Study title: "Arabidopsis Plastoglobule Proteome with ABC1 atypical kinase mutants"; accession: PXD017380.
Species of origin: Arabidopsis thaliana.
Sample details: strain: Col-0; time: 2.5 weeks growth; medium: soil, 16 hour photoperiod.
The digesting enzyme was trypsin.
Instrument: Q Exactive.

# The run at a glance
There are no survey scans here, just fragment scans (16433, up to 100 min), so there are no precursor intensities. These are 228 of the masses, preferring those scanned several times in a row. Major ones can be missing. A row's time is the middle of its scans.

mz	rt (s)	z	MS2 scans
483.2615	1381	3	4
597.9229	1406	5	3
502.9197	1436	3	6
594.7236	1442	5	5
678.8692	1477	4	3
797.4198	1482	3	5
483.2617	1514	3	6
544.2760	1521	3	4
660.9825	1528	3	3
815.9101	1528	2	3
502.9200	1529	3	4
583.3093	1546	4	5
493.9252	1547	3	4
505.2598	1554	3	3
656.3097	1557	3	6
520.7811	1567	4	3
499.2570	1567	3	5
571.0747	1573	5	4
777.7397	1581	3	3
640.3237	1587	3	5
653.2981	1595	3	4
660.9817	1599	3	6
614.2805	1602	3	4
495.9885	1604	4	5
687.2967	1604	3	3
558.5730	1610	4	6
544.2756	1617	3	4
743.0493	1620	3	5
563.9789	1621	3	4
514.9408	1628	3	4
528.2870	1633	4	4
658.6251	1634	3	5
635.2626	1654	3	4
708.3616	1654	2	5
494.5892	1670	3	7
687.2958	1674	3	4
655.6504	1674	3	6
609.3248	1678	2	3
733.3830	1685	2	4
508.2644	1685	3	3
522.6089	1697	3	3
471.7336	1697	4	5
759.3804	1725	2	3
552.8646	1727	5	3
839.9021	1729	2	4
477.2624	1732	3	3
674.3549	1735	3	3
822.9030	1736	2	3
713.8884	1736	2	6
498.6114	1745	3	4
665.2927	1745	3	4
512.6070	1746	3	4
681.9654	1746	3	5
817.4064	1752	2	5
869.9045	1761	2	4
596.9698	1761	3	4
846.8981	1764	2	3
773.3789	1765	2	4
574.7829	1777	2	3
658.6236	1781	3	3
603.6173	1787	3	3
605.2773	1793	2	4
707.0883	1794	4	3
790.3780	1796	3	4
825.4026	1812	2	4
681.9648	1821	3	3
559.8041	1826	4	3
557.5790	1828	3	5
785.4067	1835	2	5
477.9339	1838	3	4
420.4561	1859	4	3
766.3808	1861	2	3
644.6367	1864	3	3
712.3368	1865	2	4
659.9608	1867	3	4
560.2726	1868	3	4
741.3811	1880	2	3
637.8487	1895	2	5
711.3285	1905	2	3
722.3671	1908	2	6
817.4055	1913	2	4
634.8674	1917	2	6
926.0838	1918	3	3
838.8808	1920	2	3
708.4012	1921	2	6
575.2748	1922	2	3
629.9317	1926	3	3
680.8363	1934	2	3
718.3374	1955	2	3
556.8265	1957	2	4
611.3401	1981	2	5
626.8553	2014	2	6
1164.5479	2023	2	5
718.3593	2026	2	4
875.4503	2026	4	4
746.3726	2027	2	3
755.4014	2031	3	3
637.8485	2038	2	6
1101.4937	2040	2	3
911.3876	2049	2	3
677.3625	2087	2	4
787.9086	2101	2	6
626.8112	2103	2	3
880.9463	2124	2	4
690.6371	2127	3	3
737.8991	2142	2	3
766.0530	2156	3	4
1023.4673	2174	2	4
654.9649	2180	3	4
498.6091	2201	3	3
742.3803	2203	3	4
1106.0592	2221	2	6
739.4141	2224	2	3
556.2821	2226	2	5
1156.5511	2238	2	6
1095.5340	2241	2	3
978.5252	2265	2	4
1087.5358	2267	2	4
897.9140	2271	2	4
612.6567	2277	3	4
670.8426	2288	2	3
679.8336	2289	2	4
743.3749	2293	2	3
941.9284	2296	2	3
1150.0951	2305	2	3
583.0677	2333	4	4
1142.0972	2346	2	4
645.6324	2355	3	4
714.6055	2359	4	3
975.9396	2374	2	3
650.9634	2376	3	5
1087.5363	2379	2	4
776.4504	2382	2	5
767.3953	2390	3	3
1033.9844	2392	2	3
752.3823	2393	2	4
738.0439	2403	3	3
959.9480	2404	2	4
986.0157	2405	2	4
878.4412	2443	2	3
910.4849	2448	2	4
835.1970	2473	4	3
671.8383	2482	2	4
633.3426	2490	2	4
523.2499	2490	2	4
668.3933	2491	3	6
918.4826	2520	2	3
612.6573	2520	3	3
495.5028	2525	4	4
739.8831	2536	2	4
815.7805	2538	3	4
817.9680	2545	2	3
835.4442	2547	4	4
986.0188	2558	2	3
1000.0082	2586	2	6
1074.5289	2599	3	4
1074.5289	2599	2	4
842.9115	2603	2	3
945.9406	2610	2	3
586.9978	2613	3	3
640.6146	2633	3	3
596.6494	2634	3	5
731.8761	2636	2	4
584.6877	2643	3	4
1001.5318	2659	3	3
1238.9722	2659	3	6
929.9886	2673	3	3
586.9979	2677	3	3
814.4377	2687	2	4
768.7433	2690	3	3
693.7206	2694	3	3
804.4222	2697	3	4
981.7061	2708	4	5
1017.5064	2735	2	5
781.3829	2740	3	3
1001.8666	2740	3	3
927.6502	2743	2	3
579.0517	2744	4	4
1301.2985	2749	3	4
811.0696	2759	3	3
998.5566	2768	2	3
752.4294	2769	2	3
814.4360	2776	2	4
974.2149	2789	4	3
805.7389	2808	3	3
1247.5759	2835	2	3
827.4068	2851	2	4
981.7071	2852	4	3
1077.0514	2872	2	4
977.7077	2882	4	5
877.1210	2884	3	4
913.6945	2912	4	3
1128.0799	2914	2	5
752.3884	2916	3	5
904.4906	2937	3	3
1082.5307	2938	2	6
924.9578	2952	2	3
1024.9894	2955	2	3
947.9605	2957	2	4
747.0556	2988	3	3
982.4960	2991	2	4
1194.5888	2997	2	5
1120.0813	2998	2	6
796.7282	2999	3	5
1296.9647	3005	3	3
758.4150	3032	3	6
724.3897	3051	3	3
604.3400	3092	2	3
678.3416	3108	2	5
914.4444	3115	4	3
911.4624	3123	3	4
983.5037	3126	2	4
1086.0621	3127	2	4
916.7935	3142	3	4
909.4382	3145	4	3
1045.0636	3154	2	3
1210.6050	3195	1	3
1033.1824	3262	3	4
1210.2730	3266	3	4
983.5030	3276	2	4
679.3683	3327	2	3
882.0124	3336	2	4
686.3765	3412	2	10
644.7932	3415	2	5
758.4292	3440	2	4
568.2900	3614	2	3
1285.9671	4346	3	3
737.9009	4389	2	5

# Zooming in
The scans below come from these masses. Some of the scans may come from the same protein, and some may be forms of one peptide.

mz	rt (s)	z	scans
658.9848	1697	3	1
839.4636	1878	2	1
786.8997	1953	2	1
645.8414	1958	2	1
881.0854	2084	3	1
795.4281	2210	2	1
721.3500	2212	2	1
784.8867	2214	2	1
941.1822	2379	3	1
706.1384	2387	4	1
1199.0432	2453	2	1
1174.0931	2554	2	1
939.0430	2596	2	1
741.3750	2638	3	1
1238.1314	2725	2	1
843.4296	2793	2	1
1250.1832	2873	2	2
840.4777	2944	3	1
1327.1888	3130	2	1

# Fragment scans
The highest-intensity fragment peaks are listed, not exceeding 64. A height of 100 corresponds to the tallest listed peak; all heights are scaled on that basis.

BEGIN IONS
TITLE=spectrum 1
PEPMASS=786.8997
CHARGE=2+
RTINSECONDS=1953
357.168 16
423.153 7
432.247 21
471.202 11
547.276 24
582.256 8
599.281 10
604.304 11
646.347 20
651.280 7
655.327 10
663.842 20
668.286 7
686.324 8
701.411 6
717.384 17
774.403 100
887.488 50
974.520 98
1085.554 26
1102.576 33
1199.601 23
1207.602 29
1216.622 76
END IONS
First choice: DLQNQSLGAVDEGVK
Reliability: 99%
Peak annotations: 432.247 (y4), 547.276 (y5), 582.256 (b5-NH3), 599.281 (b5), 646.347 (y6), 663.842 (y13-H2O++), 717.384 (y7), 774.403 (y8), 887.488 (y9), 974.520 (y10), 1085.554 (y11-NH3), 1102.576 (y11), 1199.601 (y12-NH3), 1216.622 (y12)

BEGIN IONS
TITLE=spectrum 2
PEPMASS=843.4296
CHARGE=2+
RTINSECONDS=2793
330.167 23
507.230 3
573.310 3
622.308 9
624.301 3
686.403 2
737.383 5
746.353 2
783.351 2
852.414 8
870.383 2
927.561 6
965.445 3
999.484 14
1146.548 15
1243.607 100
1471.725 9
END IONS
First choice: LTDLPFFDLM[Dioxidation]SIGGK
Reliability: 85%
Peak annotations: 330.167 (b3), 622.308 (y11++), 624.301 (y6), 737.383 (y7), 852.414 (y8), 999.484 (y9), 1146.548 (y10), 1243.607 (y11), 1471.725 (y13)

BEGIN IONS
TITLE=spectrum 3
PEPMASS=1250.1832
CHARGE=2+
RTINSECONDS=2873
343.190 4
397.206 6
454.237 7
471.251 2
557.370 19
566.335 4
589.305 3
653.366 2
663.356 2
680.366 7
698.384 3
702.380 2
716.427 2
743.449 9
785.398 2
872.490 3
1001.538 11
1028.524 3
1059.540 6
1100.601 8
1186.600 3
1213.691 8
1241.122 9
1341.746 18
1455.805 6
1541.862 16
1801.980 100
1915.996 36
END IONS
First choice: QTLAGLNPYSIQLVEEWPLISK
Reliability: 99%
Peak annotations: 397.206 (b4-NH3), 454.237 (b5-NH3), 557.370 (y5), 566.335 (b6-H2O), 589.305 (int PYSIQ), 698.384 (b7), 702.380 (int PYSIQL), 743.449 (y6), 872.490 (y7), 1001.538 (y8), 1100.601 (y9), 1213.691 (y10), 1341.746 (y11), 1541.862 (y13), 1801.980 (y15)

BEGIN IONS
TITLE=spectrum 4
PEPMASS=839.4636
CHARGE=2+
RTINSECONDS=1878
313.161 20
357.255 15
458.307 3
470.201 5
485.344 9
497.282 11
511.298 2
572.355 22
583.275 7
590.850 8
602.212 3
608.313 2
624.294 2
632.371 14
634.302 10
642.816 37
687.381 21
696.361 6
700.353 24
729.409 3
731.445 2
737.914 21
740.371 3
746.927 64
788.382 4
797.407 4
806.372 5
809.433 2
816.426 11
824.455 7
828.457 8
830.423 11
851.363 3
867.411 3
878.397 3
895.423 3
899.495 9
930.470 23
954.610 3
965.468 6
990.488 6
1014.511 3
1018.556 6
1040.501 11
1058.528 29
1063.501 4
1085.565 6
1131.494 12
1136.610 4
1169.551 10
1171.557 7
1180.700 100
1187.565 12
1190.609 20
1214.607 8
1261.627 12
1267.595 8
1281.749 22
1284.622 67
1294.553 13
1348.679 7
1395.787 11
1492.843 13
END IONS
First choice: ANPNTPENELLKPLK
Reliability: 99%
Peak annotations: 357.255 (y3), 485.344 (y4), 583.275 (int PENEL), 590.850 (y10++), 632.371 (y11-H2O++), 696.361 (int PENELL), 737.914 (y13-H2O++), 746.927 (y13++), 954.610 (y8), 1180.700 (y10), 1281.749 (y11), 1395.787 (y12), 1492.843 (y13)
Likely also present: DYNPEQNEDNVLAR, 2+, precursor 838.88. Ions: 572.355 (y5), 687.381 (y6), 816.426 (y7), 930.470 (y8), 1058.528 (y9), 1187.565 (y10), 1284.622 (y11)

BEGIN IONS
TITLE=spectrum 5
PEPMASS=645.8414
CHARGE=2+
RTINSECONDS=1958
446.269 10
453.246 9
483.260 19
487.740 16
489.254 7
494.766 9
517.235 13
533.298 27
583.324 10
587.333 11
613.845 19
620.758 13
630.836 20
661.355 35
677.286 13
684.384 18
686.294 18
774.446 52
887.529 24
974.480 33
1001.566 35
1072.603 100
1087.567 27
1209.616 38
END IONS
First choice: AM[Oxidation]ANLIQSELGK
Reliability: 99%
Peak annotations: 446.269 (y4), 489.254 (a5), 517.235 (b5), 533.298 (y5), 613.845 (prec-CH4SO++), 661.355 (y6), 774.446 (y7), 887.529 (y8), 974.480 (b9), 1001.566 (y9), 1072.603 (y10), 1087.567 (b10)

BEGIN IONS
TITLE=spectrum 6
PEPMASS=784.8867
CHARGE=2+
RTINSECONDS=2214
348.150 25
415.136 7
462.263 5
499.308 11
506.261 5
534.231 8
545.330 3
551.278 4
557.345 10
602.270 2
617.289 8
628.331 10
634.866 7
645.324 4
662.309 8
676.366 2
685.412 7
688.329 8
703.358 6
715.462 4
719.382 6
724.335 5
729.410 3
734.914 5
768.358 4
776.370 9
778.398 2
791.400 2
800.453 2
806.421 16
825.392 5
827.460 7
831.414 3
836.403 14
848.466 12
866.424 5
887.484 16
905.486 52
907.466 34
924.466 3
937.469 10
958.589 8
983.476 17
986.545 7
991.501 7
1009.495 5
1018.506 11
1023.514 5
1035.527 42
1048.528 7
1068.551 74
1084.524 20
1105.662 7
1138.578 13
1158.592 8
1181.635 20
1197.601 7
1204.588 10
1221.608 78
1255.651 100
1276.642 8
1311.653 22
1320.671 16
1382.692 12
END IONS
First choice: [Gln->pyro-Glu]-QHVWQTSWAVSTR
Reliability: 99%
Peak annotations: 462.263 (y4), 551.278 (int HVWQ), 662.309 (b5), 719.382 (y6), 776.370 (prec-NH3++), 806.421 (y7), 907.466 (y8), 1018.506 (y9-NH3), 1035.527 (y9), 1204.588 (y10-NH3), 1221.608 (y10), 1320.671 (y11)
Likely also present: NTVPGDVSAMVPGGIR, 2+, precursor 785.41. Ions: 729.410 (y7), 800.453 (y8), 887.484 (y9), 986.545 (y10), 1158.592 (y12), 1255.651 (y13)

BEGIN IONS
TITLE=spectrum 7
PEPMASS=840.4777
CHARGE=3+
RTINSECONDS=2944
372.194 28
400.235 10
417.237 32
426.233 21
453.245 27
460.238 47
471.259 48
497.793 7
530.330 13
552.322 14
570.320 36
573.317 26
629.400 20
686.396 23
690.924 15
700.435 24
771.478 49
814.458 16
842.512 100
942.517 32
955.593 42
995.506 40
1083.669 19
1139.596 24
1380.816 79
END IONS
First choice: AGATAVVPETLEPSLQLAAAVLAQAK
Reliability: 90%
Peak annotations: 372.194 (b5), 426.233 (int PSLQ), 453.245 (b6-H2O), 471.259 (b6), 530.330 (y5), 552.322 (b7-H2O), 570.320 (b7), 629.400 (y6), 690.924 (y14++), 700.435 (y7), 771.478 (y8), 842.512 (y9), 955.593 (y10), 1083.669 (y11), 1139.596 (b12), 1380.816 (y14)

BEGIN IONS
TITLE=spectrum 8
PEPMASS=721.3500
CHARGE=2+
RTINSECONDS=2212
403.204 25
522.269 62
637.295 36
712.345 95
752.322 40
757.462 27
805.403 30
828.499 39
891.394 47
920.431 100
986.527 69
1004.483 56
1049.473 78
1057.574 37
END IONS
First choice: FSWLRDDEFAR
Reliability: 90%
Peak annotations: 403.204 (b6++), 522.269 (y4), 637.295 (y5), 712.345 (prec-H2O++), 752.322 (y6), 805.403 (b6), 891.394 (y7-NH3), 920.431 (b7), 1004.483 (y8-NH3), 1049.473 (b8)

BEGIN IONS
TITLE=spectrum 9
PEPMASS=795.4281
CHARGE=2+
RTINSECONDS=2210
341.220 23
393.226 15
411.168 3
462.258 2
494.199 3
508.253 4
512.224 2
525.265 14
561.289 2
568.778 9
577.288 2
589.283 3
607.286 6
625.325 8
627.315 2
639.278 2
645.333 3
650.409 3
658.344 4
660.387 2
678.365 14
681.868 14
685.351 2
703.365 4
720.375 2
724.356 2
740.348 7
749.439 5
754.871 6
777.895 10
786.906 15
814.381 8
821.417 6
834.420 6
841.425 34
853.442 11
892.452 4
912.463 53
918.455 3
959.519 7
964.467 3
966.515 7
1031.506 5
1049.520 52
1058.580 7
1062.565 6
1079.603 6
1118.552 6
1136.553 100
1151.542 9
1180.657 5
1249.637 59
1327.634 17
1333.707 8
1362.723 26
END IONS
First choice: NLLLSHAYAVDAFR
Reliability: 99%
Peak annotations: 341.220 (b3), 393.226 (y3), 508.253 (y4), 525.265 (y9++), 568.778 (y10++), 625.325 (y11++), 660.387 (b6-H2O), 678.365 (y6), 681.868 (y12++), 749.439 (b7), 841.425 (y7), 912.463 (y8), 966.515 (b9-NH3), 1031.506 (y9-H2O), 1049.520 (y9), 1118.552 (y10-H2O), 1136.553 (y10), 1249.637 (y11), 1362.723 (y12)

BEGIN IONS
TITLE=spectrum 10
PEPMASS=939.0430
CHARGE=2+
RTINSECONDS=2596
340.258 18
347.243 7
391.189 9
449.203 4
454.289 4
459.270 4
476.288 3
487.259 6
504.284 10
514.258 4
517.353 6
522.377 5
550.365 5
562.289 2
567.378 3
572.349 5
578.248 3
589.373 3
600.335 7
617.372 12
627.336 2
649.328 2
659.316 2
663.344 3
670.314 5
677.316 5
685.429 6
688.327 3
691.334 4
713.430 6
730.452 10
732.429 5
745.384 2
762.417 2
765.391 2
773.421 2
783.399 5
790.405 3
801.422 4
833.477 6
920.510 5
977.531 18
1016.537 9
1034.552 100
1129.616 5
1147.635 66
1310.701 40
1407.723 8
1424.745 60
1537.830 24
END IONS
First choice: ILLLNYIGGSTNTGILSK
Reliability: 99%
Peak annotations: 340.258 (b3), 504.284 (int LLNY), 550.365 (b5-NH3), 713.430 (b6-NH3), 730.452 (b6), 732.429 (y7), 833.477 (y8), 920.510 (y9), 977.531 (y10), 1016.537 (y11-H2O), 1034.552 (y11), 1129.616 (y12-H2O), 1147.635 (y12), 1310.701 (y13), 1407.723 (y14-NH3), 1424.745 (y14), 1537.830 (y15)

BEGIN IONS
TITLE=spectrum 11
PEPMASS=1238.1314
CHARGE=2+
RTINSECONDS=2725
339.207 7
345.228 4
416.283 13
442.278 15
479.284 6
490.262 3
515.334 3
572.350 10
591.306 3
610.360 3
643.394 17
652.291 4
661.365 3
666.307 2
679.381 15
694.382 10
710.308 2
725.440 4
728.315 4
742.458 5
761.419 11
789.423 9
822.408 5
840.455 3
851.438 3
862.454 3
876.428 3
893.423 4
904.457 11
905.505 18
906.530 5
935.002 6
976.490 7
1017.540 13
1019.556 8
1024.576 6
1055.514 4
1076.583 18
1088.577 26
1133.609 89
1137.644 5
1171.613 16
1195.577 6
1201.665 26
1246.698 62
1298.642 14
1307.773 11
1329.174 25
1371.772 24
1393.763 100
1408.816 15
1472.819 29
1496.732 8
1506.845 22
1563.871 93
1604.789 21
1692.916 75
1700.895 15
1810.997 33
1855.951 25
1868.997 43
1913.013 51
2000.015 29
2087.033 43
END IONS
First choice: SSLTSSGYEGLFLGGNYVAGVALGR
Reliability: 99%
Peak annotations: 345.228 (y3), 515.334 (y5), 572.350 (y6), 643.394 (y7), 725.440 (y8-NH3), 742.458 (y8), 905.505 (y9), 1019.556 (y10), 1076.583 (y11), 1133.609 (y12), 1246.698 (y13), 1393.763 (y14), 1506.845 (y15), 1563.871 (y16), 1692.916 (y17), 1855.951 (y18), 1913.013 (y19), 2000.015 (y20), 2087.033 (y21)

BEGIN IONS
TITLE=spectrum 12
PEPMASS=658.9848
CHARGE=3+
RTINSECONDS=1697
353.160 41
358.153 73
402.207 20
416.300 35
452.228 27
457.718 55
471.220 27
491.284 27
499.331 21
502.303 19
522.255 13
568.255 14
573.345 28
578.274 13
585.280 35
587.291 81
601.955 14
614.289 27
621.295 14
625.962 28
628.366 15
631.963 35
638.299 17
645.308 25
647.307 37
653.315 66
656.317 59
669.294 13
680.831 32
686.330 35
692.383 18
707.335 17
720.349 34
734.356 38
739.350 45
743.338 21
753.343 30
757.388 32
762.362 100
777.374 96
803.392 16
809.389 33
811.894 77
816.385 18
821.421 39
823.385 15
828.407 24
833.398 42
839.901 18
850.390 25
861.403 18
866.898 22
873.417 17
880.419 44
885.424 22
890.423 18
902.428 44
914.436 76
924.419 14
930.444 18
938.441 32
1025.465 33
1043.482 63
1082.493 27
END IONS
First choice: NTHVYAFVEHGNDLGSSK
Reliability: 99%
Peak annotations: 353.160 (b3), 452.228 (b4), 457.718 (y9++), 491.284 (y5), 522.255 (b9-H2O++), 645.308 (y12++), 653.315 (prec-NH3+++), 669.294 (b6-NH3), 680.831 (y13++), 686.330 (b6), 720.349 (y7), 753.343 (y14-H2O++), 762.362 (y14++), 777.374 (y8), 803.392 (y15-NH3++), 811.894 (y15++), 833.398 (b7), 880.419 (y16++), 914.436 (y9), 1025.465 (y10-H2O), 1043.482 (y10)

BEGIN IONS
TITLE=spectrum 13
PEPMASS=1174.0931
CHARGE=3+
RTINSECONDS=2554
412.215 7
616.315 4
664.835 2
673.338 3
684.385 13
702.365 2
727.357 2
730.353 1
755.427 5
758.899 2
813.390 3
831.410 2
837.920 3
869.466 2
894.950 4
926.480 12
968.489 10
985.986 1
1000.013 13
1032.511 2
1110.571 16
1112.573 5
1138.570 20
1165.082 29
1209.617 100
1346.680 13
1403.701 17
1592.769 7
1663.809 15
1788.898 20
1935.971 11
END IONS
First choice: none found

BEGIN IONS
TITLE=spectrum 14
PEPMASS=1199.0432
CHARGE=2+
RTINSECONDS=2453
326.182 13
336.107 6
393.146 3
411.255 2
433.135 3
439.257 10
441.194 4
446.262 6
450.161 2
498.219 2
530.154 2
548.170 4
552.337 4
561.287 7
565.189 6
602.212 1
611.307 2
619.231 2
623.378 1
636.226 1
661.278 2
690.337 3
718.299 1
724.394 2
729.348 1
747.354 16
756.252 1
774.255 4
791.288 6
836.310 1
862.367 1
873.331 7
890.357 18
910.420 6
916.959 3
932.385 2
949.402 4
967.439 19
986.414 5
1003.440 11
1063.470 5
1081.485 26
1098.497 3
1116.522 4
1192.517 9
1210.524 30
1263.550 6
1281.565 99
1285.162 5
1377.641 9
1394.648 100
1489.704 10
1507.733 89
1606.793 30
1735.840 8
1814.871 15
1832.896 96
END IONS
First choice: DNYGDPEVIIAENGYGEDLGEK
Reliability: 99%
Peak annotations: 393.146 (b3), 433.135 (b4-NH3), 439.257 (int PEVI), 446.262 (y4), 450.161 (b4), 548.170 (b5-NH3), 552.337 (int PEVII), 561.287 (y5), 565.189 (b5), 623.378 (int PEVIIA), 690.337 (y6), 729.348 (y7-H2O), 747.354 (y7), 774.255 (b7-NH3), 791.288 (b7), 873.331 (b8-NH3), 890.357 (b8), 910.420 (y8), 916.959 (y17++), 967.439 (y9), 986.414 (b9-NH3), 1003.440 (b9), 1063.470 (y10-H2O), 1081.485 (y10), 1116.522 (b10), 1192.517 (y11-H2O), 1210.524 (y11), 1263.550 (y12-H2O), 1281.565 (y12), 1394.648 (y13), 1489.704 (y14-H2O), 1507.733 (y14), 1606.793 (y15), 1735.840 (y16), 1814.871 (y17-H2O), 1832.896 (y17)

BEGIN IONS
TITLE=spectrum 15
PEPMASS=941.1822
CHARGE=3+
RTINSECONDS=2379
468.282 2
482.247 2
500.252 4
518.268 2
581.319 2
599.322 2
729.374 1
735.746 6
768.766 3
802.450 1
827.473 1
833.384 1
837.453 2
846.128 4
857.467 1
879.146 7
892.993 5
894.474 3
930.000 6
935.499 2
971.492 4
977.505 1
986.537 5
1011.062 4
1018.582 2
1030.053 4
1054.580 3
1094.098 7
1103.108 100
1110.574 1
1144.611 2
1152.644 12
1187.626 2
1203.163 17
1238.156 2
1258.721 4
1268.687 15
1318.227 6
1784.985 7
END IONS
First choice: SVVMTVPSHVASGLLRPLSESAANALSK
Reliability: 90%
Peak annotations: 500.252 (b5-H2O), 518.268 (b5), 599.322 (b6-H2O), 846.128 (y25+++), 857.467 (y17++), 879.146 (y26+++), 892.993 (y18++), 935.499 (prec-NH3+++), 977.505 (y10), 1011.062 (y20++), 1054.580 (y21++), 1094.098 (y22-H2O++), 1103.108 (y22++), 1152.644 (y23++), 1187.626 (y12), 1203.163 (y24++), 1238.156 (b25++), 1268.687 (y25++), 1318.227 (y26++), 1784.985 (y18)

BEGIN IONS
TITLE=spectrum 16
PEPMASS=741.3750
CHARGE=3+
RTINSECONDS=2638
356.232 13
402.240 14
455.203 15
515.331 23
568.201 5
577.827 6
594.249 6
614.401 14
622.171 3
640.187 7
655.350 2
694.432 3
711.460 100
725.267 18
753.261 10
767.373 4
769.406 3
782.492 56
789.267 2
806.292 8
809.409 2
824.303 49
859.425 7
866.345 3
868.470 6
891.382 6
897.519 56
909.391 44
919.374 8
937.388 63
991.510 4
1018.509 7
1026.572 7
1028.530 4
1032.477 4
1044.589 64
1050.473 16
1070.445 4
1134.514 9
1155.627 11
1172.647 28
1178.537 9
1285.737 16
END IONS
First choice: ALGEAQDDILQFDAPVLINR, carrying an aluminium ion in place of three protons (+23.958 Da) at an undetermined site
Reliability: 90%
Peak annotations: 356.232 (y6++), 515.331 (y4), 577.827 (y10-H2O++), 614.401 (y5), 694.432 (y6-NH3), 711.460 (y6), 769.406 (y13++), 782.492 (y7), 806.292 (b8-H2O), 824.303 (b8), 897.519 (y8), 909.391 (a9), 919.374 (b9-H2O), 937.388 (b9), 1026.572 (y9-H2O), 1044.589 (y9), 1050.473 (b10), 1155.627 (y10-NH3), 1172.647 (y10), 1178.537 (b11), 1285.737 (y11)

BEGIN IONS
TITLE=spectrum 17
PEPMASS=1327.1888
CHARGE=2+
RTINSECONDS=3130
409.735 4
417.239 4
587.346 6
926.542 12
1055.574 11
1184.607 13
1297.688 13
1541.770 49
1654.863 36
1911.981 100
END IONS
First choice: LAGSNEGIGSLIEDLEEPLEAVELR
Reliability: 90%
Peak annotations: 417.239 (y3), 587.346 (y5), 926.542 (y8), 1055.574 (y9), 1184.607 (y10), 1297.688 (y11), 1541.770 (y13), 1654.863 (y14), 1911.981 (y17)

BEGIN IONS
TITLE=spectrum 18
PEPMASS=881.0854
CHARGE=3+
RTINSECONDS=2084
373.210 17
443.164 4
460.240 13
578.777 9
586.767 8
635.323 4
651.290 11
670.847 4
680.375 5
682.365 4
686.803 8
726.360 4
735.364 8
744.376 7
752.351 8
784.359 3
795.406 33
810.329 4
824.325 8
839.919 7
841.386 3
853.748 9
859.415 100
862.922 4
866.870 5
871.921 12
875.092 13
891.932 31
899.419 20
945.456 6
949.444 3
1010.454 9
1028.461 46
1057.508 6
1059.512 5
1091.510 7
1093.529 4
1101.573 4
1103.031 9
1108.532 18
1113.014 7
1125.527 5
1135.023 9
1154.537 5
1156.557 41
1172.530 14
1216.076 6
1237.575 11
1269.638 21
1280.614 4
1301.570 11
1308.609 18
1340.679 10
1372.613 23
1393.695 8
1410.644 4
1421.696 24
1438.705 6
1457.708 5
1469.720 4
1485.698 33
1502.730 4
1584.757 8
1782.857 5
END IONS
First choice: IRM[Oxidation]PTEDPTDEALKEFYESPEK
Reliability: 99%
Peak annotations: 373.210 (y3), 460.240 (y4), 578.777 (y9++), 586.767 (b10++), 635.323 (y10++), 651.290 (b11++), 670.847 (y11++), 680.375 (b6-CH4SO), 686.803 (b12++), 726.360 (b6-H2O), 735.364 (y12++), 744.376 (b6), 752.351 (y6), 784.359 (y13-NH3++), 795.406 (b7-CH4SO), 841.386 (b7-H2O), 862.922 (b15-H2O++), 871.921 (b15++), 875.092 (prec-H2O+++), 891.932 (y15++), 899.419 (y7), 945.456 (b16++), 949.444 (y16++), 1010.454 (y8-H2O), 1028.461 (y8), 1057.508 (b9), 1091.510 (b18++), 1108.532 (b10-CH4SO), 1113.014 (y19++), 1135.023 (b19++), 1156.557 (y9), 1172.530 (b10), 1237.575 (b11-CH4SO), 1269.638 (y10), 1301.570 (b11), 1308.609 (b12-CH4SO), 1340.679 (y11), 1372.613 (b12), 1421.696 (b13-CH4SO), 1457.708 (a13), 1469.720 (y12), 1485.698 (b13), 1584.757 (y13), 1782.857 (y15)

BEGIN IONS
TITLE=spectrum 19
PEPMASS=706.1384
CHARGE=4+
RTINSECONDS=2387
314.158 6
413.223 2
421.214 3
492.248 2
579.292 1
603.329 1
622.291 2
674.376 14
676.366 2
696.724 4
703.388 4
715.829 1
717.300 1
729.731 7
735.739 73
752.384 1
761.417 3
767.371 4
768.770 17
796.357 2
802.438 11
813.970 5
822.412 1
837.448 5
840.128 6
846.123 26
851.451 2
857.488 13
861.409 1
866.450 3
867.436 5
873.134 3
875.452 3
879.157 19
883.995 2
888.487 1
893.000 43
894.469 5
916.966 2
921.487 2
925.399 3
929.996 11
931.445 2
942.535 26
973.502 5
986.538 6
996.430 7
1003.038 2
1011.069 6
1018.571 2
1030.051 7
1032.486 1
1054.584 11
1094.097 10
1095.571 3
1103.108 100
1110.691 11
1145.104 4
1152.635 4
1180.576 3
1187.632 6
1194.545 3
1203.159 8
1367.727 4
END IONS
The same neutral mass as scan 15, in a different charge state and at about the same time. Recurring here: scan 15's y18++, y20++, y21++, y22++, y23++, y24++, y25+++ and y26+++.
First choice: SVVMTVPSHVASGLLRPLSESAANALSK
Reliability: 99%
Peak annotations: 579.292 (int PSHVAS), 674.376 (y7), 703.388 (y21+++), 735.739 (y22+++), 761.417 (y8), 768.770 (y23+++), 802.438 (y24+++), 813.970 (y16++), 846.123 (y25+++), 857.488 (y17++), 879.157 (y26+++), 883.995 (y18-H2O++), 893.000 (y18++), 942.535 (y19++), 1011.069 (y20++), 1054.584 (y21++), 1094.097 (y22-H2O++), 1103.108 (y22++), 1152.635 (y23++), 1187.632 (y12), 1203.159 (y24++), 1367.727 (y27++)

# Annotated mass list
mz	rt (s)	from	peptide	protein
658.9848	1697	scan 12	NTHVYAFVEHGNDLGSSK	TOC75-3
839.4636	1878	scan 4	ANPNTPENELLKPLK	Selenoprotein O (A0A178U9F5)
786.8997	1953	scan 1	DLQNQSLGAVDEGVK	Selenoprotein O (A0A178U9F5)
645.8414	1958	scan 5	AM[Oxidation]ANLIQSELGK	FC2
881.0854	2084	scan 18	IRM[Oxidation]PTEDPTDEALKEFYESPEK	LOX2
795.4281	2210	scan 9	NLLLSHAYAVDAFR	BGLU18
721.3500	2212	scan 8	FSWLRDDEFAR	LOX2
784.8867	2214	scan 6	[Gln->pyro-Glu]-QHVWQTSWAVSTR	OVA6
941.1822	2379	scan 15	SVVMTVPSHVASGLLRPLSESAANALSK	PPOX1
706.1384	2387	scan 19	SVVMTVPSHVASGLLRPLSESAANALSK	PPOX1
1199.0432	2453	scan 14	DNYGDPEVIIAENGYGEDLGEK	BGLU18
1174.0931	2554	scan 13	unassigned	-
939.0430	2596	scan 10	ILLLNYIGGSTNTGILSK	PPOX1
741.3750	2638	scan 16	ALGEAQDDILQFDAPVLINR plus an aluminium ion in place of three protons (+23.958 Da), site not determined	LOX2
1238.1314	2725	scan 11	SSLTSSGYEGLFLGGNYVAGVALGR	PPOX1
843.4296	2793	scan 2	LTDLPFFDLM[Dioxidation]SIGGK	PPOX1
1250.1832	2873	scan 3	QTLAGLNPYSIQLVEEWPLISK	LOX2
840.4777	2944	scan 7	AGATAVVPETLEPSLQLAAAVLAQAK	KEA1 (or a close relative)
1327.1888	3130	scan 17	LAGSNEGIGSLIEDLEEPLEAVELR	phosphoglucomutase (alpha-D-glucose-1,6-bisphosphate-dependent) (A0A7G2E3S3)

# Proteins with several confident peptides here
- Scans 1 and 4: 2 peptides of Selenoprotein O (AXX17_At5g12450, A0A178U9F5). These scans cover residues 73-87 and 511-525 of its 633 residues.
- Scans 2, 10, 11, 15 and 19: 4 peptides of Protoporphyrinogen oxidase 1, chloroplastic (PPOX1, P55826). These scans cover residues 159-173, 332-359, 421-438 and 491-515 of its 537 residues.
- Scans 3, 8, 16 and 18: 4 peptides of Lipoxygenase 2, chloroplastic (LOX2, P38418). These scans cover residues 370-389, 392-424 and 769-790 of its 896 residues.
- Scans 9 and 14: 2 peptides of Beta-D-glucopyranosyl abscisate beta-glucosidase (BGLU18, Q9SE50). These scans cover residues 252-265 and 411-432 of its 528 residues.